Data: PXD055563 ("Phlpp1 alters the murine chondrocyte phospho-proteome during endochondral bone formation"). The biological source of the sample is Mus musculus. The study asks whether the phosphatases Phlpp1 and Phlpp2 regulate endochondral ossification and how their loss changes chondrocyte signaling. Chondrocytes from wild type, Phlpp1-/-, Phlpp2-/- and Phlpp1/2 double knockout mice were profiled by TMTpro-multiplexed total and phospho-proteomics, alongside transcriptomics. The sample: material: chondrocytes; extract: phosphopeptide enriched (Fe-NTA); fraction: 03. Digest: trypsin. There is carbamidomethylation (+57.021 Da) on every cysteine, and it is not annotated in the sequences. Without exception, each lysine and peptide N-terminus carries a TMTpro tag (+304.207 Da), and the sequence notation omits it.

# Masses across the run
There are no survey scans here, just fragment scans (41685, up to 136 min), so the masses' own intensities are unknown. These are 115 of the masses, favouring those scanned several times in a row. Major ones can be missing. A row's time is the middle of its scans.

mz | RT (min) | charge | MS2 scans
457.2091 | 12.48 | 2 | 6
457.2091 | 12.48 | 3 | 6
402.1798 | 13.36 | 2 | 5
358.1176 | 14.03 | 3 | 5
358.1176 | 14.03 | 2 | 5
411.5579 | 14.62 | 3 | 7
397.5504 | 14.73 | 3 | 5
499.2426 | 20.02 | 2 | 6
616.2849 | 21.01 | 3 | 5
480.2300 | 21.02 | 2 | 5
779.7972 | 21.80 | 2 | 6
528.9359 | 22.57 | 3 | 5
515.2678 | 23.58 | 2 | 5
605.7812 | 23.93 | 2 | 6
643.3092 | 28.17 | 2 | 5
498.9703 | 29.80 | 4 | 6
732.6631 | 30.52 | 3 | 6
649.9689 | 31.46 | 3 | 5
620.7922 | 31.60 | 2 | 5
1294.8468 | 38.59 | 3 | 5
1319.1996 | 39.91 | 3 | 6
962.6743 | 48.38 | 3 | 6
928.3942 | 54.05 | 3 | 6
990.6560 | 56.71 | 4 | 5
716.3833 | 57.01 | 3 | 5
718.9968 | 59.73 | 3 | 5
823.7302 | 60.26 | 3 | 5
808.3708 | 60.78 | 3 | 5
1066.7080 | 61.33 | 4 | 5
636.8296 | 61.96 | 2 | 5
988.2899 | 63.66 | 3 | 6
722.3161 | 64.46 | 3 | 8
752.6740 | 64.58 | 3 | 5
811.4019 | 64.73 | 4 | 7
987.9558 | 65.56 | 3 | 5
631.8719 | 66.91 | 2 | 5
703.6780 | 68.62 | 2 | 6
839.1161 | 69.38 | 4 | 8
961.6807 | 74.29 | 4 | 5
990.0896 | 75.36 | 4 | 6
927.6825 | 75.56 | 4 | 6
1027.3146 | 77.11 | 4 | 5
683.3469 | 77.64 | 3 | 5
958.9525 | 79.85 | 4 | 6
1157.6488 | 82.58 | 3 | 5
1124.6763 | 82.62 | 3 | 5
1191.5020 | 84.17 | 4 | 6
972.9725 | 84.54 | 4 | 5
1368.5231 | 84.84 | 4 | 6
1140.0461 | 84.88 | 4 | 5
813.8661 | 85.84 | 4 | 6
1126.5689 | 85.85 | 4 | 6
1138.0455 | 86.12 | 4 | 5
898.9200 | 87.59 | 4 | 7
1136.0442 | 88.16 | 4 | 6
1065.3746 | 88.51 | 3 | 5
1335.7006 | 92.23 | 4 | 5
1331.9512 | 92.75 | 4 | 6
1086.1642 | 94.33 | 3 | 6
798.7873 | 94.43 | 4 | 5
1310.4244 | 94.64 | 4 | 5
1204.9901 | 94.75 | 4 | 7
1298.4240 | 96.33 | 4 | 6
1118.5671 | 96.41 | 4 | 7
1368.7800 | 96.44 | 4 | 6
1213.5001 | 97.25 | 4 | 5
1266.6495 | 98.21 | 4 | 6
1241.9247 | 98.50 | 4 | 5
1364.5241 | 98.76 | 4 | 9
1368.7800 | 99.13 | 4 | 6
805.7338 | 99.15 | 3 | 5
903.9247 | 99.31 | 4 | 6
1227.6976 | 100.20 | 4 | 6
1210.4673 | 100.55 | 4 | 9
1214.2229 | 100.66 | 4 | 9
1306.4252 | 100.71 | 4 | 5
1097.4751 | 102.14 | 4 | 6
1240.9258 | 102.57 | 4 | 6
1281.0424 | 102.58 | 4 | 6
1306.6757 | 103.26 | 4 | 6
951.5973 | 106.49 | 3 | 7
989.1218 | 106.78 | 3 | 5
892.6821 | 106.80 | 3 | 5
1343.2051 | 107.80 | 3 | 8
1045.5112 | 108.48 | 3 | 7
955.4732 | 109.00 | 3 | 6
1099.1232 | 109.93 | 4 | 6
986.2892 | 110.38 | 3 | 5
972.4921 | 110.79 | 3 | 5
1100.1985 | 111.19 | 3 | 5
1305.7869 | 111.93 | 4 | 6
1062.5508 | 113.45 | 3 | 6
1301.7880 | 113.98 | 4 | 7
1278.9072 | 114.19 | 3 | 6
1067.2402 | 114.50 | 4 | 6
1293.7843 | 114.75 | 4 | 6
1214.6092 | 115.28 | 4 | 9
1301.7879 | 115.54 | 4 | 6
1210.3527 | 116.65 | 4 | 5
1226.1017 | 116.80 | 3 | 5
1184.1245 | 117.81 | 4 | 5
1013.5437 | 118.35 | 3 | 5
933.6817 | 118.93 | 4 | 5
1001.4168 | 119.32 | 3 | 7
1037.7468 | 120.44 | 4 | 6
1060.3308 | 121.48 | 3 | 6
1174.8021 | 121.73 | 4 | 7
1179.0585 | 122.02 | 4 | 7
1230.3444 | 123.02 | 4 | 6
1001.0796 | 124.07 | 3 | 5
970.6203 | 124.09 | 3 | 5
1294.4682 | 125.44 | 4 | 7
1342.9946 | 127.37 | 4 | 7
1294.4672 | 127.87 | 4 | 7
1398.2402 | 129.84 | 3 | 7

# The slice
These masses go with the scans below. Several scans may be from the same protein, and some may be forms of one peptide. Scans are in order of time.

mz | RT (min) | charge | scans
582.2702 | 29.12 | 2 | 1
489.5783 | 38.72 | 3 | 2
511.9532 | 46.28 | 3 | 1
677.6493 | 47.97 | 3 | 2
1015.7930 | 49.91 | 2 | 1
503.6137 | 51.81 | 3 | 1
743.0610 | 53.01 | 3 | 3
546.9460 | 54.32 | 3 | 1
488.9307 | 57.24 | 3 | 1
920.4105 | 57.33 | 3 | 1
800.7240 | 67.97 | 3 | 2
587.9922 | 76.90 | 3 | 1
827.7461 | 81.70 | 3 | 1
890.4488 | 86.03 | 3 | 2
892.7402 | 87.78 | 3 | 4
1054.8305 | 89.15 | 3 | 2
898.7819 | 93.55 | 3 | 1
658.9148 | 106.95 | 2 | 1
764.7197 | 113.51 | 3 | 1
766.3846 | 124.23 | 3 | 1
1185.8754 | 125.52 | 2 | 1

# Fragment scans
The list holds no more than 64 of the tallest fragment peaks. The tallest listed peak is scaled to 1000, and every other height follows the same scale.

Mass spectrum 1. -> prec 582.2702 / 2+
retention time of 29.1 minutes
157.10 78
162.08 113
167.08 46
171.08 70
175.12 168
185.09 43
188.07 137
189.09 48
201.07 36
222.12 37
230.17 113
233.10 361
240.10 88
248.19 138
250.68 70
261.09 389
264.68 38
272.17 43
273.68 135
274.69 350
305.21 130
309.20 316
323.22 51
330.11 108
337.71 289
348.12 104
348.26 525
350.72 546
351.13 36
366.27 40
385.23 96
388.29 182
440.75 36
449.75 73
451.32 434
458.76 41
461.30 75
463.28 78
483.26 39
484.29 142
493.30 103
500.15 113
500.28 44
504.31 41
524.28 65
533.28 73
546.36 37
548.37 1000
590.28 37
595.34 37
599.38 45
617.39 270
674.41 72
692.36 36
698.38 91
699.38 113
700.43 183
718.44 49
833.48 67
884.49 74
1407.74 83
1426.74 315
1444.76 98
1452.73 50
Fragment assignments: no ion series assigned
Match: no confident match

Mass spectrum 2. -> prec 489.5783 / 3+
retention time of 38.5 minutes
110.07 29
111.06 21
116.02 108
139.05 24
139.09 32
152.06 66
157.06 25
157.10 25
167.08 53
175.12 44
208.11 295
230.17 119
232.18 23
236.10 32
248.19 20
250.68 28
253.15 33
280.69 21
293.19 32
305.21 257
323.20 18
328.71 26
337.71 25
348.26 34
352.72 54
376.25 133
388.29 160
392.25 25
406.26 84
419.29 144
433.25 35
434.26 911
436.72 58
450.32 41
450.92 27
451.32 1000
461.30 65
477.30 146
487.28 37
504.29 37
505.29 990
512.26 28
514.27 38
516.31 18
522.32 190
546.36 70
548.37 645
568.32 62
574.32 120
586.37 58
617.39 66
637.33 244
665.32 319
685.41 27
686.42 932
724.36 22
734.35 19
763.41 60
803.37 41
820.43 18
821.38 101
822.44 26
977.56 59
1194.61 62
Fragment assignments:
305.21: whole tag
352.72: y4-H3PO4^2+
406.26: a1
434.26: b1
451.32: y1
477.30: a2
487.28: b2-H2O
505.29: b2
548.37: y2
617.39: y3-H3PO4
637.33: a3
665.32: b3
734.35: b4-H2O
821.38: b5-H3PO4
Match: EACSS(ph)PK
Conf.: 90%
Runners-up: EACS(ph)SPK (prob. 10%)
The fragments leave the site open.

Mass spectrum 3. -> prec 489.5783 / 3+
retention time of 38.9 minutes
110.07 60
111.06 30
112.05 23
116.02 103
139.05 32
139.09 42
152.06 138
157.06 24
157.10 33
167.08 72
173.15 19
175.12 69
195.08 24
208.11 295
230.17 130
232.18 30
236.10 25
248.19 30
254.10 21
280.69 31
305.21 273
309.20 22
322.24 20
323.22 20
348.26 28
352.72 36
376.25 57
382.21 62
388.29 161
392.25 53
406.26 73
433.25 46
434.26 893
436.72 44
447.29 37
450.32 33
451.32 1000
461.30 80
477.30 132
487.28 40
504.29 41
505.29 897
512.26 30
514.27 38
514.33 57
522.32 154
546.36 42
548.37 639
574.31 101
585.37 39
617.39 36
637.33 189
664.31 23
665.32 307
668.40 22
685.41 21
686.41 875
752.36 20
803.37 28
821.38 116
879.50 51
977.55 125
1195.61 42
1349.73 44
The same precursor as scan 2 and at about the same time. Shared peaks include scan 2's b1, b2, b3, y1 and y2.
Fragment assignments:
305.21: whole tag
309.20: y3-H3PO4^2+
352.72: y4-H3PO4^2+
406.26: a1
434.26: b1
451.32: y1
477.30: a2
487.28: b2-H2O
505.29: b2
548.37: y2
617.39: y3-H3PO4
637.33: a3
665.32: b3
752.36: b4
821.38: b5-H3PO4
Match: EACSS(ph)PK
Conf.: 99%

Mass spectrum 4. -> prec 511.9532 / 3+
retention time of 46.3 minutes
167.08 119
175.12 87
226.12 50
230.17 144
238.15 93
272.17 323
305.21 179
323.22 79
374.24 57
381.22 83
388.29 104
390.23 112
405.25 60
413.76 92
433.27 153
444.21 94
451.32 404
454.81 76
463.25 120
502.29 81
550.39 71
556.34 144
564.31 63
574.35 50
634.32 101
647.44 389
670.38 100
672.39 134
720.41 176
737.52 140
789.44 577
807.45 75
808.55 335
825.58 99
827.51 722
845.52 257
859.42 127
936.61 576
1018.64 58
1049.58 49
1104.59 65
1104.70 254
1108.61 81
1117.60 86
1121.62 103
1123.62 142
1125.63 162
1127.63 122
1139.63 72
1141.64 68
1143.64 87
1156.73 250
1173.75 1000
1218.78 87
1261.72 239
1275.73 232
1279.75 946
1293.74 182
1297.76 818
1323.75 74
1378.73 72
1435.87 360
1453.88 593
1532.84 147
Fragment assignments:
305.21: whole tag
433.27: b1
444.21: b4^2+
451.32: y1
550.39: y2
564.31: b2
647.44: y3
720.41: b3
789.44: b4-H3PO4
Match: QMRS(ph)PVK
Conf.: 90%

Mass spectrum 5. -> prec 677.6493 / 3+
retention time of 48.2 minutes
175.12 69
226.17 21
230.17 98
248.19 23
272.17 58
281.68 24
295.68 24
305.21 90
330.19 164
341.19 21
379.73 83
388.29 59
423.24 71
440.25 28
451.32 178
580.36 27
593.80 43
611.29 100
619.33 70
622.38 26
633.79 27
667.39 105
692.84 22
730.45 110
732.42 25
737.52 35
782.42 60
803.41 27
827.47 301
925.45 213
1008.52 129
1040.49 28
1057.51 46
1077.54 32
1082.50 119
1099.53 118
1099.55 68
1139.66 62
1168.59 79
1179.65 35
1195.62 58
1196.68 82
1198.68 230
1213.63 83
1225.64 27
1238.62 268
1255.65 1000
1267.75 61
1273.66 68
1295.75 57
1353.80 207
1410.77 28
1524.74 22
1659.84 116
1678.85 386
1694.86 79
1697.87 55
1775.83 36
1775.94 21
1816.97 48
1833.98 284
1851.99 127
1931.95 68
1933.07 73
Fragment assignments:
226.17: y1^2+
295.68: b2^2+
305.21: whole tag
330.19: b3-H3PO4^2+
379.73: b4-H3PO4^2+
451.32: y1
580.36: y2
633.79: b8-H3PO4^2+
667.39: y3
782.42: y4
925.45: b5-H3PO4
1008.52: y6
1077.54: y7-H3PO4
Match: RES(ph)VS(ph)PEDSEK
Conf.: 99%

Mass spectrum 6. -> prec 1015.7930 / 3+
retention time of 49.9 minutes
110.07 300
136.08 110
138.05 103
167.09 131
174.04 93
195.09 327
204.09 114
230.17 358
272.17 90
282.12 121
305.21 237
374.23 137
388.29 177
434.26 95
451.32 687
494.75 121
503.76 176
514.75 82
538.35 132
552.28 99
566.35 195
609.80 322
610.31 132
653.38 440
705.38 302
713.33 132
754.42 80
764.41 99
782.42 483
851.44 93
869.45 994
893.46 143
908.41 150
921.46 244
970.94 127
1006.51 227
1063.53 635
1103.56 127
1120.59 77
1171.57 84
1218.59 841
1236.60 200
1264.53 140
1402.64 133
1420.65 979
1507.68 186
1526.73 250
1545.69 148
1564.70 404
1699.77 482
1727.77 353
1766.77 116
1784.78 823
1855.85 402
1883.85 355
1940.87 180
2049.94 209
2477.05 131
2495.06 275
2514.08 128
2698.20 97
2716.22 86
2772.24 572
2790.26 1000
Fragment assignments:
110.07: imm(H)
136.08: imm(Y)
167.09: int GH-CO
195.09: int GH
282.12: int GHS
305.21: whole tag
434.26: b1
451.32: y1
494.75: y6-H2O^2+
503.76: y6^2+
552.28: b7-H3PO4^2+
566.35: y2
609.80: b8-H3PO4^2+
610.31: y9^2+
653.38: y3
705.38: b3
764.41: y4-H2O
782.42: y4
851.44: y5-H2O
869.45: y5
893.46: a5
921.46: b5
970.94: b16-H3PO4^2+
1006.51: y6
1063.53: y7
1103.56: b7-H3PO4
1218.59: b8-H3PO4
1420.65: b10-H3PO4
1507.68: b11-H3PO4
1526.73: y12
1564.70: b12-H3PO4
1727.77: b13-H3PO4
1784.78: b14-H3PO4
1883.85: b15-H3PO4
1940.87: b16-H3PO4
Match: ERDSELS(ph)DSDSGYGVGHSESDK via the M+1 peak
Conf.: 90%

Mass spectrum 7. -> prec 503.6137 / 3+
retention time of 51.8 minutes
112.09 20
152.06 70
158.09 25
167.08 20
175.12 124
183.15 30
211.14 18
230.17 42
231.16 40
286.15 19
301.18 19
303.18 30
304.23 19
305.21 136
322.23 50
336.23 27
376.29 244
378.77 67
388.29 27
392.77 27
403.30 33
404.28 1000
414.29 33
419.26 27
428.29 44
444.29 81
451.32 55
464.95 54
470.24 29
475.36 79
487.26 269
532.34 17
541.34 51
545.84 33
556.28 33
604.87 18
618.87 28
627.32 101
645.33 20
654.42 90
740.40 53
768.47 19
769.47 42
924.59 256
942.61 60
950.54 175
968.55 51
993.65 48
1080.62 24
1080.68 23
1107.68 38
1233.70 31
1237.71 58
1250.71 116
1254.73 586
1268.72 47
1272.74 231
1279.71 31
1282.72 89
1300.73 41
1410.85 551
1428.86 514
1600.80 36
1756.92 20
Fragment assignments:
112.09: imm(R-NH3)
158.09: y1-NH3
175.12: y1
231.16: b1^2+
286.15: y2-NH3
303.18: y2
305.21: whole tag
336.23: b3^2+
392.77: b4^2+
428.29: b5^2+
470.24: y4-NH3
487.26: y4
541.34: b2-NH3
556.28: y5-H3PO4
618.87: b9-H3PO4^2+
627.32: y6-H3PO4
654.42: b3-NH3
740.40: y7-H3PO4
924.59: b6-H3PO4
950.54: y9-H3PO4
Match: RPLIAS(ph)PSQR
Conf.: 99%

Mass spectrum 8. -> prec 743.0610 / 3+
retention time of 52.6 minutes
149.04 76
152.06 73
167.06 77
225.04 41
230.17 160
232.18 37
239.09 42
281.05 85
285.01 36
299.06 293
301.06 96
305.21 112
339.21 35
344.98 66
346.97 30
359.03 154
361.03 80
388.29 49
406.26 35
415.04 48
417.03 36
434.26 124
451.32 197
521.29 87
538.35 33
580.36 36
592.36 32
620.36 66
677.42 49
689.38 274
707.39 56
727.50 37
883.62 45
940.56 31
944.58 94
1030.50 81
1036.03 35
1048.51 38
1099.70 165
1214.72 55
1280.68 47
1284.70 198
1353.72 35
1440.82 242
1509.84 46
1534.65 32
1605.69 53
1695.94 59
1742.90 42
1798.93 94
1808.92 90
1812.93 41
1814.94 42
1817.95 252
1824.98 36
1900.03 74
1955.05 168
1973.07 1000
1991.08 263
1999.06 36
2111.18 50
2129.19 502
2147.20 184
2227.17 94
Fragment assignments:
305.21: whole tag
406.26: a1
434.26: b1
451.32: y1
521.29: b2
592.36: a3
620.36: b3
689.38: b4-H3PO4
883.62: y2
1030.50: b7-H3PO4
1099.70: y4
1214.72: y5
1440.82: y7
1509.84: y8-H3PO4
1695.94: y10-H3PO4
2227.17: parent
Match: ESVS(ph)PEDSEKK
Conf.: 99%

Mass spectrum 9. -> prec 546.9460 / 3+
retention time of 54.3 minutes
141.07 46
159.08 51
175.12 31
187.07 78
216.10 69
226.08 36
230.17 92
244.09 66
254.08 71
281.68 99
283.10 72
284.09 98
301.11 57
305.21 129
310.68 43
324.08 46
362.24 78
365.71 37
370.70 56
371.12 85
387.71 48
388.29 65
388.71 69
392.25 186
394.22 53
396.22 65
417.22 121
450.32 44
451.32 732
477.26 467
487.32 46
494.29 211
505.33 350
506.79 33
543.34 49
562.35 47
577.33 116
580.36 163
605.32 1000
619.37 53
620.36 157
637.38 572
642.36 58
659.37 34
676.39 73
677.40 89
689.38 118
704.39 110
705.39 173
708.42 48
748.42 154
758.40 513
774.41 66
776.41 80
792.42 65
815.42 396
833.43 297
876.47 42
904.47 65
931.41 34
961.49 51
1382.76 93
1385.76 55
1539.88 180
Fragment assignments:
216.10: int SGA
281.68: y2-H2O^2+
305.21: whole tag
310.68: y3-NH3^2+
392.25: b1
451.32: y1
487.32: b2-H2O
505.33: b2
562.35: y2-H2O
580.36: y2
619.37: y3-H2O
620.36: b3
637.38: y3
689.38: b4-H3PO4
708.42: y4
748.42: y5-NH3
776.41: b5-H3PO4
833.43: b6-H3PO4
904.47: b7-H3PO4
931.41: b6
961.49: b8-H3PO4
Match: SLDS(ph)SGAGEK
Conf.: 80%
Runners-up: SLDSS(ph)GAGEK (prob. 15%)
The fragments leave the site open.

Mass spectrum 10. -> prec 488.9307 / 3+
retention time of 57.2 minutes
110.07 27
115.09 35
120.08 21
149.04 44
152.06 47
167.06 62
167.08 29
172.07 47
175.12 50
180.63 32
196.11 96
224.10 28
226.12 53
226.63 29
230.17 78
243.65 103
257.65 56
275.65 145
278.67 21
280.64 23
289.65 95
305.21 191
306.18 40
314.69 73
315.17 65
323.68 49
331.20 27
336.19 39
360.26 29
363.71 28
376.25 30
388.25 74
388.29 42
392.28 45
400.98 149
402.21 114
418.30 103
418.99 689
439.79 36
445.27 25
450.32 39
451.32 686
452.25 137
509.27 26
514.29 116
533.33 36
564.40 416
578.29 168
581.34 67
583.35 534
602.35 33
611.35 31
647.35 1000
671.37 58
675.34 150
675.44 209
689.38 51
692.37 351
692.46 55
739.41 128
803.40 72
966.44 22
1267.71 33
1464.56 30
Fragment assignments:
305.21: whole tag
445.27: b2-CH4SO
451.32: y1
452.25: b1
509.27: b2
564.40: y2
578.29: b3-H3PO4
675.34: b4-H3PO4
675.44: y3-NH3
692.46: y3
803.40: b5-H3PO4
Match: M(ox)GS(ph)PQLK
Conf.: 99%

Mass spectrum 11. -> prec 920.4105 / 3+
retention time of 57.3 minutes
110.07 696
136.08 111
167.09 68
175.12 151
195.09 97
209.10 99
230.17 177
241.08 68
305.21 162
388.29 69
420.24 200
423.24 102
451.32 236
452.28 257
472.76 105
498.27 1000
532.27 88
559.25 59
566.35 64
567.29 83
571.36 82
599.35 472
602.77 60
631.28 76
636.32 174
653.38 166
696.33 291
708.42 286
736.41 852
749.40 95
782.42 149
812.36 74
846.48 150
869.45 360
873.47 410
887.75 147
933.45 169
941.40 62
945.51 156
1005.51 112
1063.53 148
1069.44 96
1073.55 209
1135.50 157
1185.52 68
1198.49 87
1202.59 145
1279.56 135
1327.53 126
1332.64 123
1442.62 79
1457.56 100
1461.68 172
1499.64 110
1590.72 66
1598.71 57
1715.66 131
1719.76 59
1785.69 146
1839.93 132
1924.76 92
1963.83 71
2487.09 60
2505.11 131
Fragment assignments:
110.07: imm(H)
136.08: imm(Y)
305.21: whole tag
420.24: b1
451.32: y1
532.27: y7^2+
566.35: y2
636.32: b3
653.38: y3
749.40: b4
782.42: y4
869.45: y5
887.75: parent-H3PO4^3+
933.45: b6-H3PO4
1063.53: y7
1135.50: b8-H3PO4
1202.59: y9-NH3
1279.56: b10-H3PO4
1442.62: b11-H3PO4
1499.64: b12-H3PO4
1598.71: b13-H3PO4
Match: DSELS(ph)DSDSGYGVGHSESDK
Conf.: 85%
Runners-up: DSELSDS(ph)DSGYGVGHSESDK (prob. 10%)
The fragments leave the site open.

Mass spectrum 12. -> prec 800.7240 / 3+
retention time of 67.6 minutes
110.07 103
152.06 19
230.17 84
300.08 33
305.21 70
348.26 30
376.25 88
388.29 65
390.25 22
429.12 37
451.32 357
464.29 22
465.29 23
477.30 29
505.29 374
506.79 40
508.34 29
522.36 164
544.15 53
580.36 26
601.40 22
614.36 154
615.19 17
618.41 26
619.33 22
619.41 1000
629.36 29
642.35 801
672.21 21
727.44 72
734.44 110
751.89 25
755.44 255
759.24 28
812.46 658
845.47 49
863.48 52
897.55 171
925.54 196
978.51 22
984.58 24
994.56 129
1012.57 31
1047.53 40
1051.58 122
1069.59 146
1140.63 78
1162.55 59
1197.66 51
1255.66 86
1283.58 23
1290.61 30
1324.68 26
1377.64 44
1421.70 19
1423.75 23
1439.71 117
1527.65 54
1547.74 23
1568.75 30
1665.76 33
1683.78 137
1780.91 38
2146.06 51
Fragment assignments:
110.07: imm(H)
305.21: whole tag
348.26: a1
376.25: b1
451.32: y1
477.30: a2
505.29: b2
506.79: b7^2+
522.36: y2
601.40: y3-H2O
614.36: a3
619.33: b10-H2O^2+
619.41: y3
642.35: b3
727.44: a4
734.44: y4
755.44: b4
812.46: b5
845.47: y5-H2O
863.48: y5
897.55: a6
925.54: b6
978.51: y6
984.58: a7
994.56: b7-H2O
1012.57: b7
1047.53: y7-H3PO4
1051.58: b8-H2O
1069.59: b8
1140.63: b9
1162.55: y8-H3PO4
1255.66: b10
1290.61: y10-H3PO4
1324.68: b11-H3PO4
1377.64: y11-H3PO4
1439.71: b12-H3PO4
1547.74: y13-H3PO4
1568.75: b13-H3PO4
1683.78: b14-H3PO4
Match: AEHLGLSGADS(ph)DEDPAK
Conf.: 99%

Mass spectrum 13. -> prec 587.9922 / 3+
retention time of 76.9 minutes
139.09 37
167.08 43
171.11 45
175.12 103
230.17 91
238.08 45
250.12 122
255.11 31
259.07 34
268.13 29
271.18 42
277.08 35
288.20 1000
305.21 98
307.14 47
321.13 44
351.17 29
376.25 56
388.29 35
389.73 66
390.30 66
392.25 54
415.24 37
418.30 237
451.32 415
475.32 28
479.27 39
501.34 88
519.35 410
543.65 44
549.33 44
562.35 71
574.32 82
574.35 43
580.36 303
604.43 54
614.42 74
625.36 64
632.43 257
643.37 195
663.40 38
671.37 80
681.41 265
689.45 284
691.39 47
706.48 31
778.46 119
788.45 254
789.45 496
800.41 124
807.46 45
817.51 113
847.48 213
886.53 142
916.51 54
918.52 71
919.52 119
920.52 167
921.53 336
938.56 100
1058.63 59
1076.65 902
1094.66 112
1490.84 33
Fragment assignments:
305.21: whole tag
389.73: y4^2+
390.30: a1
418.30: b1
451.32: y1
501.34: b2-H2O
519.35: b2
562.35: y2-H2O
580.36: y2
604.43: a3
614.42: b3-H2O
632.43: b3
663.40: y3-H2O
681.41: y3
689.45: b4
778.46: y4
817.51: b5
847.48: y5-H3PO4
886.53: b6-H3PO4
Match: ITIGQS(ph)PTEK
Conf.: 99%

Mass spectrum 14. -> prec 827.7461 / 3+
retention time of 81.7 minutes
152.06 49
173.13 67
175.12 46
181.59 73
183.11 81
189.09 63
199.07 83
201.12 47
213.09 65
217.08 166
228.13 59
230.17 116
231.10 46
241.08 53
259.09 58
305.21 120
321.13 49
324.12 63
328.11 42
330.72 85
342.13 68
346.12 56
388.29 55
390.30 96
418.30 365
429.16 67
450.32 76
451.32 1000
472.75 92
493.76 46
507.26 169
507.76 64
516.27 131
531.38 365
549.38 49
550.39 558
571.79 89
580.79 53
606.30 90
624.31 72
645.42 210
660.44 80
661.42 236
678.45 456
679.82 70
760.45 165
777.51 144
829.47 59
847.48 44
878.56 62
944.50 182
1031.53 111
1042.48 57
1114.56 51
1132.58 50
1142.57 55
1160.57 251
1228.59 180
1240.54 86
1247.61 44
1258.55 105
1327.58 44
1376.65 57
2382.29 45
Fragment assignments:
173.13: int TV-CO
183.11: int TV-H2O
189.09: int SE-CO
199.07: int SE-H2O
201.12: int TV
213.09: int ET-H2O
217.08: int SE
228.13: int IN
231.10: int ET
241.08: int EE-H2O
259.09: int EE
305.21: whole tag
328.11: int ESE-H2O
346.12: int ESE
390.30: a1
418.30: b1
451.32: y1
531.38: b2
550.39: y2
645.42: b3
660.44: y3-H2O
661.42: y3-NH3
678.45: y3
760.45: b4
777.51: y4
829.47: b5-H3PO4
878.56: y5
944.50: b6-H3PO4
1031.53: b7-H3PO4
1042.48: b6
1160.57: b8-H3PO4
1240.54: b8-H2O
1247.61: b9-H3PO4
1258.55: b8
1327.58: b9-H2O
1376.65: b10-H3PO4
Match: IINDS(ph)DSESEETVQVK
Conf.: 95%

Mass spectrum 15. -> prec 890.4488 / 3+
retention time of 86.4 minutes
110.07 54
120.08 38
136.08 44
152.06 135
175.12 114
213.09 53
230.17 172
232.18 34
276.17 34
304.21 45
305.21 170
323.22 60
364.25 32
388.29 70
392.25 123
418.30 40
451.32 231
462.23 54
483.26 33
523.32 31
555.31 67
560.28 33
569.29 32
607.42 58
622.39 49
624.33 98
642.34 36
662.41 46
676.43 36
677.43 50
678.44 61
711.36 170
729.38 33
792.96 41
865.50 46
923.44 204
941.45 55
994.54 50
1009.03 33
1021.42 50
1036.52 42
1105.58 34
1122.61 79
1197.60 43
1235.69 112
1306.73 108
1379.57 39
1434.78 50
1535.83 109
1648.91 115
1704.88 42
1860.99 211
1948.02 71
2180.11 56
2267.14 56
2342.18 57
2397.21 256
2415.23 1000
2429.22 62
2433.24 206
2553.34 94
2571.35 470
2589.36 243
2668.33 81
Fragment assignments:
136.08: imm(Y)
175.12: y1
304.21: y2^2+
305.21: whole tag
364.25: a1
392.25: b1
555.31: b2
607.42: y2
624.33: b3-H2O
642.34: b3
711.36: b4-H3PO4
865.50: y4
923.44: b6-H3PO4
994.54: y5
1009.03: y15-H3PO4^2+
1021.42: b6
1036.52: b7-H3PO4
1105.58: y6-NH3
1122.61: y6
1235.69: y7
1306.73: y8
1434.78: y9
1535.83: y10
1648.91: y11
1860.99: y13
2180.11: y16-H3PO4
Match: SYSS(ph)PDITQALQEEEKR
Conf.: 95%

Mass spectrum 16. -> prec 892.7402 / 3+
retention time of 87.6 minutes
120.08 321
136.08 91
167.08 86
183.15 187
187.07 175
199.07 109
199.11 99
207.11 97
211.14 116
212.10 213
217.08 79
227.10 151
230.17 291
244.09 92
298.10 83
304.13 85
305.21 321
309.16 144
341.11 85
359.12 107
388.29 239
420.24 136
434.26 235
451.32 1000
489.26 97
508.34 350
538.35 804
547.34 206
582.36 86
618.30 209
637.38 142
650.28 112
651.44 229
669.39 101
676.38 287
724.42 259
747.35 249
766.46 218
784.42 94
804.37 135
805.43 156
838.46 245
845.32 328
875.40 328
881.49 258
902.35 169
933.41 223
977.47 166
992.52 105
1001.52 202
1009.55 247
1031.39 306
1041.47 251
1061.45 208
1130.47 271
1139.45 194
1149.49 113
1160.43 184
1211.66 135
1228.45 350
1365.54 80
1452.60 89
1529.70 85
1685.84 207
Fragment assignments:
120.08: imm(F)
187.07: int EG
199.07: int ES-H2O
217.08: int ES
244.09: int QD
305.21: whole tag
359.12: int QDD
420.24: b1
451.32: y1
489.26: b2-H3PO4
538.35: y2
618.30: b3-H3PO4
651.44: y3
747.35: b4-H3PO4
766.46: y4
804.37: b5-H3PO4
845.32: b4
881.49: y5
902.35: b5
933.41: b6-H3PO4
992.52: y6-NH3
1009.55: y6
1031.39: b6
1149.49: b8-H3PO4
1160.43: b7
Match: DS(ph)EEGEESFSSVQDDLSK
Conf.: 99%

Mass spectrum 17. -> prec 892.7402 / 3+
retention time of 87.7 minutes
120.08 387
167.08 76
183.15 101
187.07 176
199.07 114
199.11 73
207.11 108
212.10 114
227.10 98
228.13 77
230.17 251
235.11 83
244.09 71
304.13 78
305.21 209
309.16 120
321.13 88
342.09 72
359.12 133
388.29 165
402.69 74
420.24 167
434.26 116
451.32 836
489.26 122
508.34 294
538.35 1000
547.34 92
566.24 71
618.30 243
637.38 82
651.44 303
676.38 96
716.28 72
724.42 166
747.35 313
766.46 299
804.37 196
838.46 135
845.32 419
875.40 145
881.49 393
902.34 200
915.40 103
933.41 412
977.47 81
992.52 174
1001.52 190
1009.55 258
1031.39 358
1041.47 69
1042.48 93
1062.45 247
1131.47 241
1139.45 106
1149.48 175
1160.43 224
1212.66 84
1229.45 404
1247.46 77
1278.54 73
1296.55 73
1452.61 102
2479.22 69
Same precursor as scan 16 and at about the same time. Shared peaks include scan 16's b6, b7, y1, y2, y3, y4, y5 and y6.
Fragment assignments:
120.08: imm(F)
187.07: int EG
207.11: int SF-CO
228.13: int VQ
235.11: int SF
244.09: int QD
305.21: whole tag
359.12: int QDD
420.24: b1
451.32: y1
489.26: b2-H3PO4
538.35: y2
618.30: b3-H3PO4
651.44: y3
716.28: b3
747.35: b4-H3PO4
766.46: y4
804.37: b5-H3PO4
845.32: b4
881.49: y5
902.34: b5
933.41: b6-H3PO4
992.52: y6-NH3
1009.55: y6
1031.39: b6
1062.45: b7-H3PO4
1149.48: b8-H3PO4
1160.43: b7
1229.45: b8-H2O
1247.46: b8
1296.55: b9-H3PO4
Match: DS(ph)EEGEESFSSVQDDLSK
Conf.: 99%

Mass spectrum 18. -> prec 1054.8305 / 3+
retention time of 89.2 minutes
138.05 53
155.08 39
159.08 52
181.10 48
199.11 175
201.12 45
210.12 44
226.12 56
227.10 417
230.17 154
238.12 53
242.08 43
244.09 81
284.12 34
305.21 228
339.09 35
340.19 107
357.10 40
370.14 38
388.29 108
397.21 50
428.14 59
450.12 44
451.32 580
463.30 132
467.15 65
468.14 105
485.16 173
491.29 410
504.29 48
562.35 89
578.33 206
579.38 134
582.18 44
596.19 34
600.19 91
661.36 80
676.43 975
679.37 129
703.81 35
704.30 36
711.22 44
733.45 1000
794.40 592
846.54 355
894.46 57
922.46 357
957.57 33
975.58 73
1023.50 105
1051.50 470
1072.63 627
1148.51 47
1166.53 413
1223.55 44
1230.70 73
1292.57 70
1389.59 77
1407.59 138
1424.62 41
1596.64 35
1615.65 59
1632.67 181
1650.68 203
Fragment assignments:
155.08: int GP
159.08: int GT
181.10: int TP-H2O
199.11: int TP
226.12: int PQ
227.10: int PE
244.09: int DQ
305.21: whole tag
340.19: int PEL
397.21: int PELG
451.32: y1
463.30: a1
491.29: b1
562.35: y2-NH3
578.33: b2
579.38: y2
661.36: b3-H2O
676.43: y3
679.37: b3
733.45: y4
794.40: b4
846.54: y5
894.46: a5
922.46: b5
957.57: y6-H2O
975.58: y6
1023.50: a6
1051.50: b6
1072.63: y7
1148.51: b7-H2O
1166.53: b7
1223.55: b8
1230.70: y9
1292.57: b9-H3PO4
1407.59: b10-H3PO4
1650.68: b12-H3PO4
Match: WSTDQEDGS(ph)DQDLAGTPELGPQK
Conf.: 99%

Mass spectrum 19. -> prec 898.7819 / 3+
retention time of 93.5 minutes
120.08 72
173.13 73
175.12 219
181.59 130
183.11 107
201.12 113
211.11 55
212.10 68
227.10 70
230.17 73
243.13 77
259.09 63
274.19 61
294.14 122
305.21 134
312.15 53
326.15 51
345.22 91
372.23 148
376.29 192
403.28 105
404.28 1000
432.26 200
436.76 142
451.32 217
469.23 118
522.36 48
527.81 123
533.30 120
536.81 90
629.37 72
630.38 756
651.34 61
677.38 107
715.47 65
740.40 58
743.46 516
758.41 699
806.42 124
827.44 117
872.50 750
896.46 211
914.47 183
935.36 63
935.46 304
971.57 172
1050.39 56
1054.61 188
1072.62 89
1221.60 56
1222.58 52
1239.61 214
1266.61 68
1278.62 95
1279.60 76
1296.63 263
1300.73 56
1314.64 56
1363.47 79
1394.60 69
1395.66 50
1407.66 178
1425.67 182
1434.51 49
Fragment assignments:
173.13: int VT-CO
175.12: y1
183.11: int VT-H2O
201.12: int VT
212.10: int PN
227.10: int PE
243.13: int EI
274.19: y2
305.21: whole tag
326.15: int PNN
345.22: y3
376.29: a1
404.28: b1
432.26: y4
469.23: int PEIE
533.30: y5
630.38: b3
715.47: a4
740.40: y7-H2O
743.46: b4
758.41: y7
827.44: y8-H3PO4
872.50: b5
914.47: y9-H3PO4
971.57: b6
1054.61: b7-H2O
1072.62: b7
1239.61: y12-H3PO4
1296.63: y13-H3PO4
1300.73: b9
1394.60: y13
1425.67: y14-H3PO4
Match: VPEIEVTVEGPNNSS(ph)PQTSAVR
Conf.: 95%

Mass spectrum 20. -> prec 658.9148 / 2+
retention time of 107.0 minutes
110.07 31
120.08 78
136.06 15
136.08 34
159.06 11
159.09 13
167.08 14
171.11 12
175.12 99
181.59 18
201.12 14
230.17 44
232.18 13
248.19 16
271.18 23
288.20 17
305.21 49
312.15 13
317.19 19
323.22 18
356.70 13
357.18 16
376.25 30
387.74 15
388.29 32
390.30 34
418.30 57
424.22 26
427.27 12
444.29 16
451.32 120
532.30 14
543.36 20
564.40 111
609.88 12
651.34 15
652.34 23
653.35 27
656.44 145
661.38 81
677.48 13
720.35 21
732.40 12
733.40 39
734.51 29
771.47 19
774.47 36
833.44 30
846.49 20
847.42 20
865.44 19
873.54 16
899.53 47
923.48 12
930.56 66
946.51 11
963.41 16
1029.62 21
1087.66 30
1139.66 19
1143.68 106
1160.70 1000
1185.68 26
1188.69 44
Fragment assignments:
175.12: y1
271.18: y2-NH3
288.20: y2
305.21: whole tag
357.18: int QDI
390.30: a1
418.30: b1
427.27: y4-NH3
444.29: y4
543.36: y5
656.44: y6
661.38: b3
771.47: y7
774.47: b4
873.54: b5
899.53: y8
930.56: b6
1029.62: b7
Match: IQDIVGVLR
Conf.: 99%

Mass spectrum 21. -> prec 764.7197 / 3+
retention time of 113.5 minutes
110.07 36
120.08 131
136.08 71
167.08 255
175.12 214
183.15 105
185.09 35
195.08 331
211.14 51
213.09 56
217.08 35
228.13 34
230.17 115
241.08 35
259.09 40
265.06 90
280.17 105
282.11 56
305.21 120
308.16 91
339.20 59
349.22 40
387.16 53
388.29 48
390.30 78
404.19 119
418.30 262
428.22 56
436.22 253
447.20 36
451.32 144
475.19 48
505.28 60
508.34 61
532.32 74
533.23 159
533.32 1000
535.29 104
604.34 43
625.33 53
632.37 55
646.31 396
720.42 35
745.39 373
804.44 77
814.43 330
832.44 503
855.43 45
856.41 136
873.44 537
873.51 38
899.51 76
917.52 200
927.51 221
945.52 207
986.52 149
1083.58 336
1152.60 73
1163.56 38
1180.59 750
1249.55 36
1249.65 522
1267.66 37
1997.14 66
Fragment assignments:
175.12: y1
183.15: int IP-CO
185.09: int DP-CO
211.14: int IP
213.09: int DP
228.13: int QV
265.06: int PS(ph)
305.21: whole tag
339.20: int PIQ
387.16: y3-NH3
390.30: a1
404.19: y3
418.30: b1
428.22: y7-H2O^2+
475.19: int IPS(ph)P
533.23: y4
533.32: b2
625.33: y11-H3PO4^2+
646.31: y5
745.39: y6
804.44: a5
814.43: b5-H2O
832.44: b5
855.43: y7-H2O
856.41: y7-NH3
873.44: y7
917.52: a6
927.51: b6-H2O
945.52: b6
986.52: y8
1083.58: y9
1152.60: y10-H3PO4
1249.65: y11-H3PO4
Match: LDPDSIPS(ph)PIQVIENDR
Conf.: 99%

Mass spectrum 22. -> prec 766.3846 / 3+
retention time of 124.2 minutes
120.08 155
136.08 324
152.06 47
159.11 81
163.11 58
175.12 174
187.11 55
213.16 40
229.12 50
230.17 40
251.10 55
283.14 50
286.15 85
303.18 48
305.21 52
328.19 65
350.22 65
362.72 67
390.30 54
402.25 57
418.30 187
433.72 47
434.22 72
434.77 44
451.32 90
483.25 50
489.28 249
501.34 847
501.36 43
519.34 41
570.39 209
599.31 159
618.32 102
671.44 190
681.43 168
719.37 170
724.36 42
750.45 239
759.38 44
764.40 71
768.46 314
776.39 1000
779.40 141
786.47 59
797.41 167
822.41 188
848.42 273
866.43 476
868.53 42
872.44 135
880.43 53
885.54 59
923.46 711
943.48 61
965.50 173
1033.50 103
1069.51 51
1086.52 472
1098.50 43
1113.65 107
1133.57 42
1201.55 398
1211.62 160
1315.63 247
Fragment assignments:
120.08: imm(F)
136.08: imm(Y)
159.11: int SV-CO
175.12: y1
187.11: int SV
213.16: int VL
229.12: int LD
286.15: y2-NH3
303.18: y2
305.21: whole tag
328.19: int VLD
390.30: a1
402.25: y3
418.30: b1
489.28: y4
501.34: b2-H3PO4
599.31: b2
618.32: y5
719.37: y6
776.39: y7
779.40: b4-H2O
786.47: b5-H3PO4
797.41: b4
866.43: b5-H2O
885.54: b6-H3PO4
923.46: y8
965.50: b6-H2O
1086.52: y9
1113.65: b8-H3PO4
1201.55: y10
1211.62: b8
Match: LT(ph)PTSVLDYFGTESVQR
Conf.: 99%

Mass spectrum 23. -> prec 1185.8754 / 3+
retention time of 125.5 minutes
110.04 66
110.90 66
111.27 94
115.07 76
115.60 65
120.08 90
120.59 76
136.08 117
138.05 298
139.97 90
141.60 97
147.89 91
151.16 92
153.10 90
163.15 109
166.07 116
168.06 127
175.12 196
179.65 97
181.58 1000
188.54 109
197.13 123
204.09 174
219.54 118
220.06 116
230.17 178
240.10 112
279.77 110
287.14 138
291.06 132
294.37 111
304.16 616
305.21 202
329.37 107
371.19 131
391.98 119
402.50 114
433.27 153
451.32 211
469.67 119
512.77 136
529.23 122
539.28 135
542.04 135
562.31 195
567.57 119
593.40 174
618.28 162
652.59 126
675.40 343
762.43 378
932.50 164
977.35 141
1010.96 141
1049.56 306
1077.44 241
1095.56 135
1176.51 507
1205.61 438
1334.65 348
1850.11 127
Fragment assignments:
136.08: imm(Y)
175.12: y1
287.14: y2-NH3
304.16: y2
305.21: whole tag
371.19: int QEL
433.27: b1
562.31: b2
618.28: y5
675.40: b3
762.43: b4
932.50: b6-H3PO4
1077.44: y9
1095.56: b7-H3PO4
1176.51: y10
Match: QELSTS(ph)YQELSEELEQVVENSEQADER via the M+2 peak
Conf.: 45%
Runners-up: QELST(ph)SYQELSEELEQVVENSEQADER via the M+2 peak (prob. 30%); QELSTSYQELS(ph)EELEQVVENSEQADER via the M+2 peak (prob. 10%)
The fragments leave the site open.

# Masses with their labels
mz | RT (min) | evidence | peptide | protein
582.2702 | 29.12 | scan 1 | no label | -
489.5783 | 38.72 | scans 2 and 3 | EACSS(ph)PK | Rfc1
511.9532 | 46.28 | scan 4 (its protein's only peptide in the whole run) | QMRS(ph)PVK | Ash1l (rests on one peptide)
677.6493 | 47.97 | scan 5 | RES(ph)VS(ph)PEDSEK | Rfc1
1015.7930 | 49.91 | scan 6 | ERDSELS(ph)DSDSGYGVGHSESDK via the M+1 peak | Uhrf1 (or a close relative)
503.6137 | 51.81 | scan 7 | RPLIAS(ph)PSQR | Uhrf1
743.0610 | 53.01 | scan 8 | ESVS(ph)PEDSEKK | Rfc1
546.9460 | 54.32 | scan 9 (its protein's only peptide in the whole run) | SLDS(ph)SGAGEK (site uncertain) | Bcl2l13 (rests on one peptide)
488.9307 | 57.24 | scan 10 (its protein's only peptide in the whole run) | M(ox)GS(ph)PQLK | Cep68 (rests on one peptide)
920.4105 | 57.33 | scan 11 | DSELS(ph)DSDSGYGVGHSESDK (site uncertain) | Uhrf1 (or a close relative)
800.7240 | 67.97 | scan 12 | AEHLGLSGADS(ph)DEDPAK | Cobl
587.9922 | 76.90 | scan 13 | ITIGQS(ph)PTEK | Mthfd1
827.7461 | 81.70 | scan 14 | IINDS(ph)DSESEETVQVK | a variant or close relative of Rfc1
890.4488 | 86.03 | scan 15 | SYSS(ph)PDITQALQEEEKR | Usp8
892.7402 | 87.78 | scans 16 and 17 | DS(ph)EEGEESFSSVQDDLSK | Rfc1
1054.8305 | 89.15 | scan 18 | WSTDQEDGS(ph)DQDLAGTPELGPQK | Cobl
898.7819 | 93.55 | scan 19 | VPEIEVTVEGPNNSS(ph)PQTSAVR | Gtf2i
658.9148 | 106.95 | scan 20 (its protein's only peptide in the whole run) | IQDIVGVLR | Nop2 (rests on one peptide)
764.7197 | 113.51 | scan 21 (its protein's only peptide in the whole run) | LDPDSIPS(ph)PIQVIENDR | Sec24d (rests on one peptide)
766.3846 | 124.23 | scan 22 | LT(ph)PTSVLDYFGTESVQR | Rfc1
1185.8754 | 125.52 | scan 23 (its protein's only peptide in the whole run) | QELSTS(ph)YQELSEELEQVVENSEQADER via the M+2 peak (site uncertain) | Pacc1 (rests on one peptide)

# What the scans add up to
- Scans 2, 3, 5, 8, 14, 16, 17 and 22: 6 peptides of Replication factor C subunit 1 (Rfc1, P35601) or of its close relatives.
- Scans 6, 7 and 11: 3 peptides of Isoform 2 of E3 ubiquitin-protein ligase UHRF1 (Uhrf1, Q8VDF2-2). These scans cover residues 85-106 and 284-293 of its 774 residues. 2 of the peptides could also come from a close relative.
- Scans 12 and 18: 2 peptides of Protein cordon-bleu (Cobl, Q5NBX1). These scans cover residues 262-278 and 507-529 of its 1337 residues.